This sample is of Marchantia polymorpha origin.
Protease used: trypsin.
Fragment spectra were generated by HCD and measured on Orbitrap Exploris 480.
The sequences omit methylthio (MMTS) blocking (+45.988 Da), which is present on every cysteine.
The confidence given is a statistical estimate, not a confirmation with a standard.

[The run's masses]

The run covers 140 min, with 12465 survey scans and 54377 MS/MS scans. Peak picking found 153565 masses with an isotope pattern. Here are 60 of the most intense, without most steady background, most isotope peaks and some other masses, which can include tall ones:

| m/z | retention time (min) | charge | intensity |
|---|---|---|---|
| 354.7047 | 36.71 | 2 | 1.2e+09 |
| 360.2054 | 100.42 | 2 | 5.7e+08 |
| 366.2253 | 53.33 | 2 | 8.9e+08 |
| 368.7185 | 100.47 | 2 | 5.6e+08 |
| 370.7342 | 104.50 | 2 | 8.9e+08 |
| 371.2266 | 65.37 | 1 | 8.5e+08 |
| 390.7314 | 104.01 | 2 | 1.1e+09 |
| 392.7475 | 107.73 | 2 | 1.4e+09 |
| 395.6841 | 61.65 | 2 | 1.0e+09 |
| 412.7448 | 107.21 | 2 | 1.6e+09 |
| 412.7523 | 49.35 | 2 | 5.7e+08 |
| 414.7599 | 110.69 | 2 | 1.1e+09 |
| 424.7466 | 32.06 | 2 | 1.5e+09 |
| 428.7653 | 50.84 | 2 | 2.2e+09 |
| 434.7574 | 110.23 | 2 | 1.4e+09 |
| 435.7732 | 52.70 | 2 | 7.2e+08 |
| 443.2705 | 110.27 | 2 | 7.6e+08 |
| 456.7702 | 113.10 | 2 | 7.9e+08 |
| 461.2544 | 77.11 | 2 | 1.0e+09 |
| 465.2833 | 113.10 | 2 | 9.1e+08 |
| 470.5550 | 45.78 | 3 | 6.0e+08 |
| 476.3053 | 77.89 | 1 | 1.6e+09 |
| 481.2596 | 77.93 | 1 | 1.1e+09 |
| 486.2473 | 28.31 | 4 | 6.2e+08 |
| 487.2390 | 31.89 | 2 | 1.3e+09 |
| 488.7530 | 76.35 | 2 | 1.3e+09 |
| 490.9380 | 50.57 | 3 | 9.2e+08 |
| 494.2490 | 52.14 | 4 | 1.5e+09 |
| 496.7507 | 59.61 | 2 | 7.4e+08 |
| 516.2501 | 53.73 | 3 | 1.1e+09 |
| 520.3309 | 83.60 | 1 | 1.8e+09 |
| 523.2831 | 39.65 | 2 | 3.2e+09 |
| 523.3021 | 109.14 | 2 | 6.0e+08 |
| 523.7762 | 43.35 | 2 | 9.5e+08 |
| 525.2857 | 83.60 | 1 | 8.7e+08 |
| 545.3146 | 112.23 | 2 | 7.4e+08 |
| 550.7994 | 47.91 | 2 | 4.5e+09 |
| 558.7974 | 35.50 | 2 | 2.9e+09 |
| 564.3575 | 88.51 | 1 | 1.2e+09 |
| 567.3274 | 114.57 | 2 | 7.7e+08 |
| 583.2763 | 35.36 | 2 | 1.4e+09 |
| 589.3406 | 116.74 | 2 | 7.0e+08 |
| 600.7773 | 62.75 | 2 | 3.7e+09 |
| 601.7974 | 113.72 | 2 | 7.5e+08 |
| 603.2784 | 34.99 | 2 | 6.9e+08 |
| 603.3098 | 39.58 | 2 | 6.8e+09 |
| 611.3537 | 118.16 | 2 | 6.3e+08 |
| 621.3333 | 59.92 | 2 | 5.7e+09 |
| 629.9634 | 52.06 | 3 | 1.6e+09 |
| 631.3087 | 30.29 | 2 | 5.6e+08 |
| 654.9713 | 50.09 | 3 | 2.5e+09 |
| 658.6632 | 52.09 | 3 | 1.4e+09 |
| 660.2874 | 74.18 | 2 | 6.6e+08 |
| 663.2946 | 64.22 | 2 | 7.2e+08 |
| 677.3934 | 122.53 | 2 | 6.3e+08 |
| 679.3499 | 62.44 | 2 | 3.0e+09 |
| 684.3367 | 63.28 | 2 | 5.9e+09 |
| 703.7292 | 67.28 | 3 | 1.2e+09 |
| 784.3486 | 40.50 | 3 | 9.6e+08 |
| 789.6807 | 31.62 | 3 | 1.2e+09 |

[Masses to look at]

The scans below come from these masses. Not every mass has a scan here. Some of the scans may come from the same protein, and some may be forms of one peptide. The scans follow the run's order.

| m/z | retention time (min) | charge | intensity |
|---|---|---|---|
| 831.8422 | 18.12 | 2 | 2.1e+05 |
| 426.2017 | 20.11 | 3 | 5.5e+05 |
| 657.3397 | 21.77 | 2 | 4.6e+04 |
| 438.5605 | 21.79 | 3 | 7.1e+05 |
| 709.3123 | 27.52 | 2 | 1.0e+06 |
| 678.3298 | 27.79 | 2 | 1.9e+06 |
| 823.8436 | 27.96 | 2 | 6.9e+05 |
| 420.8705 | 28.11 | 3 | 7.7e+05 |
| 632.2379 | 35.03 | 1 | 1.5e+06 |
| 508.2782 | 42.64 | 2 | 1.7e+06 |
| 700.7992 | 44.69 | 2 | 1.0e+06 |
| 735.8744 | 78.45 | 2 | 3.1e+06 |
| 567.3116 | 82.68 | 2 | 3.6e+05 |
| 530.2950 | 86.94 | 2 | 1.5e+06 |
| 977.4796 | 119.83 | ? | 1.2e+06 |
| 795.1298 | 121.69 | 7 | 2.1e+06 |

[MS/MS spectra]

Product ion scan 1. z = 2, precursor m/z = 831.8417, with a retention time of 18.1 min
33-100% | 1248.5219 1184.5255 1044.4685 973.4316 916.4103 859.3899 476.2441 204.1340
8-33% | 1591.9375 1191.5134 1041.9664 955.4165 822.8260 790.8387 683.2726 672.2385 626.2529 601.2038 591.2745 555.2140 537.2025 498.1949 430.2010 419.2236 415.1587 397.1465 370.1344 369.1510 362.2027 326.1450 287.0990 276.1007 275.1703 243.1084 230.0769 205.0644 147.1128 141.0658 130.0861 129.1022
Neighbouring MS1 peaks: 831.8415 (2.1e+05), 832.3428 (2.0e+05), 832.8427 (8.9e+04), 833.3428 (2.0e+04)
Matched peaks:
y1 +K: 147.1128
y2 +G: 204.1340
y3 +A: 275.1703
y4 +S: 362.2027
y5 +G: 419.2236
y6 +G: 476.2441
y7 +D: 591.2745
y10 +PGN: 859.3899
y10²⁺: 430.2010
y11 +G: 916.4103
y12 +G: 973.4316
y13 +A: 1044.4685
y14 +M[Oxidation]: 1191.5134
y15 +G: 1248.5219
b3 +GGD: 230.0769
b4 +G: 287.0990
b6 +GA: 415.1587
y1-H2O: 129.1022
y1-NH3: 130.0861
y12-H2O: 955.4165
y15-CH4SO: 1184.5255
b6-H2O: 397.1465
b8-CH4SO: 555.2140
b8-H2O: 601.2038
b9-CH4SO: 626.2529
b9-H2O: 672.2385
b10-CH4SO: 683.2726
precursor-H2O²⁺: 822.8260
int GM[Oxidation]: 205.0644
int GGAG: 243.1084
int AGM[Oxidation]: 276.1007
int GPGN: 326.1450
int PGNDGG: 498.1949
Likeliest peptide: GGDGGAGM[Oxidation]AGGPGNDGGSAGK
Confidence in the match: confident, 99%
Lower-ranked matches: none
From: DUF7932 domain-containing protein (AXG93_2035s1110, A0A176VP88)

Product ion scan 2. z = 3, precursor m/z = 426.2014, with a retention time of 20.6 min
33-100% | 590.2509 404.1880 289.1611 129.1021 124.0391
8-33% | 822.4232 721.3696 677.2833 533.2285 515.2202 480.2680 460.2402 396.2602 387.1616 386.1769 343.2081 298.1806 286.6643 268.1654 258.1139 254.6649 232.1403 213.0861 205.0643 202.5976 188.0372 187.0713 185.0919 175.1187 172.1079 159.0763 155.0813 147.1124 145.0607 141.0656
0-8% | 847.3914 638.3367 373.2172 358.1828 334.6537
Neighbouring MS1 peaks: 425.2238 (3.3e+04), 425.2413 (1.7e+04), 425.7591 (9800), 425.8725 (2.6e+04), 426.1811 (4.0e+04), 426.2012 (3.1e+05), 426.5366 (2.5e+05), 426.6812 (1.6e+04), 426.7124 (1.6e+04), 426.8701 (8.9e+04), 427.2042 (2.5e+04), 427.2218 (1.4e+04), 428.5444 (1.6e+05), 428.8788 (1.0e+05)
Matched peaks:
y1 +R: 175.1187
y2 +G: 232.1403
y3 +G: 289.1611
y4 +N[Deamidated]: 404.1880
y4²⁺: 202.5976
y5 +E: 533.2285
y6 +G: 590.2509
y7 +S: 677.2833
y9 +GL: 847.3914
y11³⁺ +KP: 358.1828
b2 +GM[Oxidation]: 205.0643
y4-H2O: 386.1769
y4-NH3: 387.1616
y5-H2O: 515.2202
y5-H2O²⁺: 258.1139
b2-CH4SO: 141.0656
int SG: 145.0607
int PG: 155.0813
int GE-CO: 159.0763
int GE: 187.0713
int PGL: 268.1654
int KPGL: 396.2602
Likeliest peptide: GM[Oxidation]KPGLSGEN[Deamidated]GGR
Confidence in the match: probable, 95%
Lower-ranked matches: none
From: DUF7932 domain-containing protein (AXG93_2035s1110, A0A176VP88)

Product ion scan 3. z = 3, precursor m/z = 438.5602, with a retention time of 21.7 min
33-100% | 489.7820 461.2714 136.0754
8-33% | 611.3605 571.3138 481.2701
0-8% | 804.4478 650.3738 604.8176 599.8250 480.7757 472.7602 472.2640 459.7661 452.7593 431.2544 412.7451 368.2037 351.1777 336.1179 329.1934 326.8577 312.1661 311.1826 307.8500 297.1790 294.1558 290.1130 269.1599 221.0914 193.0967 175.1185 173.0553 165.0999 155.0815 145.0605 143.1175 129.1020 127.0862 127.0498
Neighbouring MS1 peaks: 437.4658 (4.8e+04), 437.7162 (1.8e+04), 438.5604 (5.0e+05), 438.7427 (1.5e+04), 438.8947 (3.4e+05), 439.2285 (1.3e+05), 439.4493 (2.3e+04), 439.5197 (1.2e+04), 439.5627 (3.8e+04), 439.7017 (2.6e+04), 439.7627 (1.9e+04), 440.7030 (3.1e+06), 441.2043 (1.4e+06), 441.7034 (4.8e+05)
Matched peaks:
y1 +R: 175.1185
y3 +PG: 329.1934
y3²⁺: 165.0999
y6 +PGK: 611.3605
y8²⁺ +GR: 412.7451
y9²⁺ +P: 461.2714
y10²⁺ +G: 489.7820
y10³⁺: 326.8577
y11²⁺ +Y: 571.3138
y12²⁺ +G: 599.8250
b2 +DG: 173.0553
b3 +Y: 336.1179
y3-H2O: 311.1826
y3-NH3: 312.1661
y9-NH3²⁺: 452.7593
y10-NH3²⁺: 481.2701
a2: 145.0605
int GP-CO: 127.0862
int GP: 155.0815
int GY-CO: 193.0967
int GY: 221.0914
int GPGR: 368.2037
Imm-Y: 136.0754
Likeliest peptide: DGYGPGRPGKPGR
Confidence in the match: confident, 99%
Lower-ranked matches: none
From: DUF7932 domain-containing protein (AXG93_2035s1110, A0A176VP88)

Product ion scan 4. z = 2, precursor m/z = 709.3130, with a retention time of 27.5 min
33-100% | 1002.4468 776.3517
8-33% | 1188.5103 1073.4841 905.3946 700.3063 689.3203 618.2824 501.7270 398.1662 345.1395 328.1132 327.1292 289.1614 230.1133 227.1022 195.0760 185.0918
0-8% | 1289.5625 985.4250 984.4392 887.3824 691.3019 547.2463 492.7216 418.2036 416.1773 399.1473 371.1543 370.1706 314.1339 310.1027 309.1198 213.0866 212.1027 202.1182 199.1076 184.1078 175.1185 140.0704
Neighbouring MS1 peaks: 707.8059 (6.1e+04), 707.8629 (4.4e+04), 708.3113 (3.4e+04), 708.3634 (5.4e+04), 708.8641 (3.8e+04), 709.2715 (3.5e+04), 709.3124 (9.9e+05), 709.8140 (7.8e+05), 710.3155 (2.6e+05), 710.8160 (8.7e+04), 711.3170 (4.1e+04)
Matched peaks:
y1 +R: 175.1185
y2 +N: 289.1614
y3 +E: 418.2036
y4 +E: 547.2463
y5 +A: 618.2824
y6 +A: 689.3203
y7 +S: 776.3517
y8 +E: 905.3946
y9 +P: 1002.4468
y9²⁺: 501.7270
y10 +A: 1073.4841
y11 +D: 1188.5103
y12 +T: 1289.5625
b2 +QT: 230.1133
b3 +D: 345.1395
b4 +A: 416.1773
y8-H2O: 887.3824
y9-H2O: 984.4392
y9-NH3: 985.4250
y9-H2O²⁺: 492.7216
b2-H2O: 212.1027
b2-NH3: 213.0866
b3-H2O: 327.1292
b3-NH3: 328.1132
b4-H2O: 398.1662
b4-NH3: 399.1473
a2: 202.1182
precursor-H2O²⁺: 700.3063
int PE-CO: 199.1076
int PE: 227.1022
int PES: 314.1339
Likeliest peptide: QTDAPESAAEENR
Confidence in the match: confident, 99%
Lower-ranked matches: none
From: DUF7932 domain-containing protein (AXG93_2035s1110, A0A176VP88)

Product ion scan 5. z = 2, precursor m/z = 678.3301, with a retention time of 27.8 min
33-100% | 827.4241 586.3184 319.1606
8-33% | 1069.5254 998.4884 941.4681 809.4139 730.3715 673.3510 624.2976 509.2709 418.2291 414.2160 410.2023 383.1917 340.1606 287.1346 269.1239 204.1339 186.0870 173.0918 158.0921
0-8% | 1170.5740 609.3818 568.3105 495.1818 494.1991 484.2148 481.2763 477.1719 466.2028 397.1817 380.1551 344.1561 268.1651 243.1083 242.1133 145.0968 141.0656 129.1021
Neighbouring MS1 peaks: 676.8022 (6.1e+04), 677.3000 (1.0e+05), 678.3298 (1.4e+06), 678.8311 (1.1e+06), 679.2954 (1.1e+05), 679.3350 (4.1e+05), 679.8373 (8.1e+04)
Matched peaks:
y2 +GK: 204.1339
y3 +N[Deamidated]: 319.1606
y4 +V: 418.2291
y6 +PA: 586.3184
y7 +S: 673.3510
y8 +G: 730.3715
y9 +P: 827.4241
y9²⁺: 414.2160
y10 +N: 941.4681
y11 +G: 998.4884
y12 +A: 1069.5254
y13 +T: 1170.5740
b2 +NA: 186.0870
b3 +T: 287.1346
y1-H2O: 129.1021
y9-H2O: 809.4139
b3-H2O: 269.1239
b4-H2O: 340.1606
b5-H2O: 397.1817
a2: 158.0921
int AT-CO: 145.0968
int AT: 173.0918
int PGS: 242.1133
int AGN: 243.1083
int PAV: 268.1651
int TAGN: 344.1561
int PAVN[Deamidated]: 383.1917
int PGSPA: 410.2023
int PGSPAV: 509.2709
Likeliest peptide: NATAGNPGSPAVN[Deamidated]GK
Confidence in the match: confident, 99%
Lower-ranked matches: none
From: DUF7932 domain-containing protein (AXG93_2035s1110, A0A176VP88)

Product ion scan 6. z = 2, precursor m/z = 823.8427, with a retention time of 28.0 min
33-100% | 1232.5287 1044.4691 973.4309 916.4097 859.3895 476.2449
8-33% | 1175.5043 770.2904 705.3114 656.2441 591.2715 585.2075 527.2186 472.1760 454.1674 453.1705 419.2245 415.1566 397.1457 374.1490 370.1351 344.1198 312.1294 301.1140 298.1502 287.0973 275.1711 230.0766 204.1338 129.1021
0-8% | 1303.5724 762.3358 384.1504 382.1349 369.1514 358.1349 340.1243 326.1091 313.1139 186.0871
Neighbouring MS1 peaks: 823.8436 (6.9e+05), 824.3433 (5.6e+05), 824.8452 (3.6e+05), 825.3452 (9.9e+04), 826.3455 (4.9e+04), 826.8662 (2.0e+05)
Relative to scan 1, this peptide measures about 16.00 Da lighter. Shared peaks include that scan's y3, y5, y6, y7, y10, y11, y12 and y13. Shifted by that mass: scan 1's y14 to 1175.5043, y15 to 1232.5287.
Matched peaks:
y2 +GK: 204.1338
y3 +A: 275.1711
y5 +GS: 419.2245
y6 +G: 476.2449
y7 +D: 591.2715
y8 +N: 705.3114
y9 +G: 762.3358
y10 +P: 859.3895
y11 +G: 916.4097
y12 +G: 973.4309
y13 +A: 1044.4691
y14 +M: 1175.5043
y15 +G: 1232.5287
y16 +A: 1303.5724
b3 +GGD: 230.0766
b4 +G: 287.0973
b5 +G: 344.1198
b6 +A: 415.1566
b7 +G: 472.1760
y1-H2O: 129.1021
b5-H2O: 326.1091
b6-H2O: 397.1457
b7-H2O: 454.1674
b8-H2O: 585.2075
b9-H2O: 656.2441
b11-H2O: 770.2904
int GGA: 186.0871
int DGGA: 301.1140
int PGND: 384.1504
Likeliest peptide: GGDGGAGMAGGPGNDGGSAGK
Confidence in the match: confident, 99%
Lower-ranked matches: none
From: DUF7932 domain-containing protein (AXG93_2035s1110, A0A176VP88)

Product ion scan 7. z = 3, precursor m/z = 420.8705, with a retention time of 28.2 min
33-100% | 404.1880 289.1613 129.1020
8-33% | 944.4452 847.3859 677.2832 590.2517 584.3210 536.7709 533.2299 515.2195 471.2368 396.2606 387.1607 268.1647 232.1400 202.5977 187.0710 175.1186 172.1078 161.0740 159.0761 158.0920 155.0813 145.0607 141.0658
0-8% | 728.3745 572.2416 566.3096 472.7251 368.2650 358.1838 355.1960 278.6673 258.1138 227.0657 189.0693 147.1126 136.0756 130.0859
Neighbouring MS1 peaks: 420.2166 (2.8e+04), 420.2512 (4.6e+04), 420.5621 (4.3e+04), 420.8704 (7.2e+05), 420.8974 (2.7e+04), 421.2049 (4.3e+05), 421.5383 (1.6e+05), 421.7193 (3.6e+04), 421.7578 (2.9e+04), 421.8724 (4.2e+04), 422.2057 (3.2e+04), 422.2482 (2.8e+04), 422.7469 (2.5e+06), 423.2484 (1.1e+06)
Against scan 2, this peptide measures about 15.99 Da lighter. The peaks in common include scan 2's y3, y4, y4²⁺, y5, y6, y7, y9 and y11³⁺. Shifted by that mass: scan 2's b2 to 189.0693.
Matched peaks:
y1 +R: 175.1186
y2 +G: 232.1400
y3 +G: 289.1613
y4 +N[Deamidated]: 404.1880
y4²⁺: 202.5977
y5 +E: 533.2299
y6 +G: 590.2517
y7 +S: 677.2832
y9 +GL: 847.3859
y10 +P: 944.4452
y10²⁺: 472.7251
y11²⁺ +K: 536.7709
y11³⁺: 358.1838
b2 +GM: 189.0693
b5 +KPG: 471.2368
b6 +L: 584.3210
b8 +SG: 728.3745
y1-NH3: 158.0920
y4-NH3: 387.1607
y5-H2O: 515.2195
y5-H2O²⁺: 258.1138
y6-H2O: 572.2416
b6-H2O: 566.3096
a2: 161.0740
int SG: 145.0607
int PG: 155.0813
int GE-CO: 159.0761
int GE: 187.0710
int PGL: 268.1647
int PGLS: 355.1960
int KPGL: 396.2606
Likeliest peptide: GMKPGLSGEN[Deamidated]GGR
Confidence in the match: confident, 99%
Lower-ranked matches: none
From: DUF7932 domain-containing protein (AXG93_2035s1110, A0A176VP88)

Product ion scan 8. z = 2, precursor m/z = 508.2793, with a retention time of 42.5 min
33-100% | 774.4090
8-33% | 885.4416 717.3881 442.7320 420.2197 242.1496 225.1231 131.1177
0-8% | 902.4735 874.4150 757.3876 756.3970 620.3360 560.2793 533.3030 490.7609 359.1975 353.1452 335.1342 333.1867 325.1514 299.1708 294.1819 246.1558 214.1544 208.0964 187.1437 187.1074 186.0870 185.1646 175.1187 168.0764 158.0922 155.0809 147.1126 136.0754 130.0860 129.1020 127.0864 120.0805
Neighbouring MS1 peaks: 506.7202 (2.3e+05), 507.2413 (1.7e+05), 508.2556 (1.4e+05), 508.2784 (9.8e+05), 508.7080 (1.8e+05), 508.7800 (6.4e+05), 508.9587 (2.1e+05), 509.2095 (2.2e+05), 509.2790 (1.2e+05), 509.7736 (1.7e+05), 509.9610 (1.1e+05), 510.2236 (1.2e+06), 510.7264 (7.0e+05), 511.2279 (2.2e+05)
Matched peaks:
y1 +R: 175.1187
y3 +GT: 333.1867
y4 +S: 420.2197
y5 +L: 533.3030
y6 +S: 620.3360
y7 +P: 717.3881
y7²⁺: 359.1975
y8 +G: 774.4090
y9 +Q: 902.4735
b2 +IQ: 242.1496
b3 +G: 299.1708
y1-NH3: 158.0922
y8-H2O: 756.3970
y8-NH3: 757.3876
y9-NH3: 885.4416
y9-H2O²⁺: 442.7320
b2-NH3: 225.1231
a2: 214.1544
int GP-CO: 127.0864
int GP: 155.0809
int QG: 186.0870
Likeliest peptide: IQGPSLSGTR
Confidence in the match: confident, 99%
Lower-ranked matches: none
From: DUF7932 domain-containing protein (AXG93_2035s1110, A0A176VP88)

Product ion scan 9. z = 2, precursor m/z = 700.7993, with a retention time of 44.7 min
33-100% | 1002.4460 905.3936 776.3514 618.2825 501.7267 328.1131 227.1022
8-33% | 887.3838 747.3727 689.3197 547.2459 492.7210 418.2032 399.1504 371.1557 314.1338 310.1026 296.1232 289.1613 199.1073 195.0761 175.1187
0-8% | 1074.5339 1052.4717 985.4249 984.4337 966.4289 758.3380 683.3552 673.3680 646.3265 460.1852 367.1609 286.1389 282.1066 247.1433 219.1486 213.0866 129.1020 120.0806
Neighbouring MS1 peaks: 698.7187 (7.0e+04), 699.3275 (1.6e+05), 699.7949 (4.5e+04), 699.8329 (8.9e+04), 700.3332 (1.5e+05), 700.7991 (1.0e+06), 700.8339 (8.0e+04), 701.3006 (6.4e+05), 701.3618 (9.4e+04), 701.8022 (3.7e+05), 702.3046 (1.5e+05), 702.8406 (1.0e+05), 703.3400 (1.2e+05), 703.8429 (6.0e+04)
Relative to scan 4, this peptide measures about 17.03 Da lighter. Shared peaks include that scan's y3, y4, y5, y6, y7, y8, y9 and y9²⁺. Moved by the same mass: scan 4's b2 to 213.0866, b3 to 328.1131, b4 to 399.1504.
Matched peaks:
y1 +R: 175.1187
y2 +N: 289.1613
y3 +E: 418.2032
y4 +E: 547.2459
y5 +A: 618.2825
y6 +A: 689.3197
y7 +S: 776.3514
y8 +E: 905.3936
y9 +P: 1002.4460
y9²⁺: 501.7267
b2 +[Gln->pyro-Glu]-QT: 213.0866
b3 +D: 328.1131
b4 +A: 399.1504
y7-H2O: 758.3380
y8-H2O: 887.3838
y9-H2O: 984.4337
y9-NH3: 985.4249
y9-H2O²⁺: 492.7210
b2-H2O: 195.0761
b3-H2O: 310.1026
a4: 371.1557
int PE-CO: 199.1073
int PE: 227.1022
int PES-H2O: 296.1232
int PES: 314.1338
Likeliest peptide: [Gln->pyro-Glu]-QTDAPESAAEENR
Confidence in the match: confident, 99%
Lower-ranked matches: none
From: DUF7932 domain-containing protein (AXG93_2035s1110, A0A176VP88)

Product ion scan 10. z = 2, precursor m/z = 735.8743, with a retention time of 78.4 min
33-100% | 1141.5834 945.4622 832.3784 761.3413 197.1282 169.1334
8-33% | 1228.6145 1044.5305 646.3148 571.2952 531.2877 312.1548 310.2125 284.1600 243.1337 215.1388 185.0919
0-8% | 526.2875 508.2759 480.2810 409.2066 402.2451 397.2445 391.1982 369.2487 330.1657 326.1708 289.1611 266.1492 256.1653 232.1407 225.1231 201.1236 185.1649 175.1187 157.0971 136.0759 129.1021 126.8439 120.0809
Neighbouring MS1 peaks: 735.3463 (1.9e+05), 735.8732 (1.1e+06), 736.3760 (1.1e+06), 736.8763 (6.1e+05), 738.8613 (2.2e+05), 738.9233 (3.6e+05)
Matched peaks:
y1 +R: 175.1187
y2 +G: 232.1407
y3 +G: 289.1611
y4 +L: 402.2451
y5 +E: 531.2877
y6 +D: 646.3148
y7 +D: 761.3413
y8 +A: 832.3784
y9 +I: 945.4622
y10 +V: 1044.5305
y11 +P: 1141.5834
y11²⁺: 571.2952
y12 +S: 1228.6145
b2 +EL: 243.1337
b3 +S: 330.1657
b5 +PV: 526.2875
b2-H2O: 225.1231
b3-H2O: 312.1548
b4-H2O: 409.2066
b5-H2O: 508.2759
a2: 215.1388
int SP-CO: 157.0971
int PV-CO: 169.1334
int SP: 185.0919
int PV: 197.1282
int LS: 201.1236
int SPV-H2O: 266.1492
int SPV: 284.1600
int PVI: 310.2125
int LSPV: 397.2445
Likeliest peptide: ELSPVIADDELGGR
Confidence in the match: confident, 99%
Lower-ranked matches: none
From: DUF7932 domain-containing protein (AXG93_2035s1110, A0A176VP88)

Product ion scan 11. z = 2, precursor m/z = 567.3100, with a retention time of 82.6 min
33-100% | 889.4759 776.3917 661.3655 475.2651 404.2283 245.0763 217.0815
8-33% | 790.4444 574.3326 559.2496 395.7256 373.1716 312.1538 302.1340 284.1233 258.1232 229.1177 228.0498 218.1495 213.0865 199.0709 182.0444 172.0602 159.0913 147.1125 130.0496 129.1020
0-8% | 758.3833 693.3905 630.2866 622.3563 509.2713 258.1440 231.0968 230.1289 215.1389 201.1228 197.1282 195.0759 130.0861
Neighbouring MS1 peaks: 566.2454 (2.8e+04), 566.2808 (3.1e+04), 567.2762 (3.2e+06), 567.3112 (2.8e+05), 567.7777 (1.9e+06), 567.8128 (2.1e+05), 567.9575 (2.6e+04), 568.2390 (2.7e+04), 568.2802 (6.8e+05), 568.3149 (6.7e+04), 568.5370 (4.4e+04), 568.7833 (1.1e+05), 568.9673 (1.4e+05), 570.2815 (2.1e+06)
Matched peaks:
y1 +K: 147.1125
y4 +FNT: 509.2713
y5 +L: 622.3563
y6 +A: 693.3905
y7 +P: 790.4444
y7²⁺: 395.7256
b2 +ET: 231.0968
y1-H2O: 129.1020
y1-NH3: 130.0861
b2-H2O: 213.0865
Likeliest peptide: ETLPALFNTK
Confidence in the match: probable, 90%
Lower-ranked matches: none
From: DUF7932 domain-containing protein (AXG93_2035s1110, A0A176VP88)

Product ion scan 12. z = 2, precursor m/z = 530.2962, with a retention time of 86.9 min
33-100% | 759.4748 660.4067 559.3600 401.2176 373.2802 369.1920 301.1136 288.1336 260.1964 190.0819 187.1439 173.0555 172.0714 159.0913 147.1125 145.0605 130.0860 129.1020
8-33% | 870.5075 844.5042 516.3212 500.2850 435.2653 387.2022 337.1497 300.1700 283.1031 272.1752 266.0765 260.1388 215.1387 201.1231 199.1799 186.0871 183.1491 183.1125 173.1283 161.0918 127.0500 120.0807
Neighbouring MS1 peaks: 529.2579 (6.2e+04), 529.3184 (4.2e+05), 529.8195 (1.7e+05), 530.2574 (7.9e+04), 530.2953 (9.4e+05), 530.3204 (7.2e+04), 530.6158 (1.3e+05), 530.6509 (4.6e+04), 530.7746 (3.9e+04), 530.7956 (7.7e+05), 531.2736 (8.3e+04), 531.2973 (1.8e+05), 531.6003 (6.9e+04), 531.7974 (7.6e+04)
Matched peaks:
y1 +K: 147.1125
y2 +L: 260.1964
y3 +I: 373.2802
y4 +W: 559.3600
y5 +T: 660.4067
y6 +V: 759.4748
b2 +DG: 173.0555
b3 +Q: 301.1136
y1-H2O: 129.1020
y1-NH3: 130.0860
y7-NH3: 870.5075
y7-H2O²⁺: 435.2653
b3-H2O: 283.1031
a2: 145.0605
int VT-CO: 173.1283
int VT-H2O: 183.1125
int GQ: 186.0871
int VT: 201.1231
int TW-CO: 260.1388
int WI-CO: 272.1752
int TW: 288.1336
int WI: 300.1700
int VTW-H2O: 369.1920
int VTW: 387.2022
int TWI: 401.2176
int VTWI: 500.2850
Imm-W: 159.0913
Likeliest peptide: DGQVTWILK
Confidence in the match: confident, 99%
Lower-ranked matches: none
From: DUF7932 domain-containing protein (AXG93_2035s1110, A0A176VP88)

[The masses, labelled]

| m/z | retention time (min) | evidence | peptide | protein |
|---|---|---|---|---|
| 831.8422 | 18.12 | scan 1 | GGDGGAGM[Oxidation]AGGPGNDGGSAGK | DUF7932 domain-containing protein (A0A176VP88) |
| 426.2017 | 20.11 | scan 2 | GM[Oxidation]KPGLSGEN[Deamidated]GGR | DUF7932 domain-containing protein (A0A176VP88) |
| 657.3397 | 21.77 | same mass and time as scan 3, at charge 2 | DGYGPGRPGKPGR | DUF7932 domain-containing protein (A0A176VP88) |
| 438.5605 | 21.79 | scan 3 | DGYGPGRPGKPGR | DUF7932 domain-containing protein (A0A176VP88) |
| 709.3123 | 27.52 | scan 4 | QTDAPESAAEENR | DUF7932 domain-containing protein (A0A176VP88) |
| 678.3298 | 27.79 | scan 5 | NATAGNPGSPAVN[Deamidated]GK | DUF7932 domain-containing protein (A0A176VP88) |
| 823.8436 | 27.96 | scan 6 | GGDGGAGMAGGPGNDGGSAGK | DUF7932 domain-containing protein (A0A176VP88) |
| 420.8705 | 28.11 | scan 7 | GMKPGLSGEN[Deamidated]GGR | DUF7932 domain-containing protein (A0A176VP88) |
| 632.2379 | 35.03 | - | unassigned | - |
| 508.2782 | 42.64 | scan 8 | IQGPSLSGTR | DUF7932 domain-containing protein (A0A176VP88) |
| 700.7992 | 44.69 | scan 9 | [Gln->pyro-Glu]-QTDAPESAAEENR | DUF7932 domain-containing protein (A0A176VP88) |
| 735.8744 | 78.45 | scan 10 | ELSPVIADDELGGR | DUF7932 domain-containing protein (A0A176VP88) |
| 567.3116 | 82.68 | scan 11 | ETLPALFNTK | DUF7932 domain-containing protein (A0A176VP88) |
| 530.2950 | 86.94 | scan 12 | DGQVTWILK | DUF7932 domain-containing protein (A0A176VP88) |
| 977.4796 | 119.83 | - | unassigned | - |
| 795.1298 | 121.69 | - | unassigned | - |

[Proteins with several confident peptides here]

- Scans 1, 2, 3, 4, 5, 6, 7, 8, 9, 10, 11 and 12: 9 peptides of DUF7932 domain-containing protein (AXG93_2035s1110, A0A176VP88). These scans cover residues 117-129, 182-194, 216-225, 231-244, 293-326, 425-439, 443-451 and 901-910 of its 1164 residues.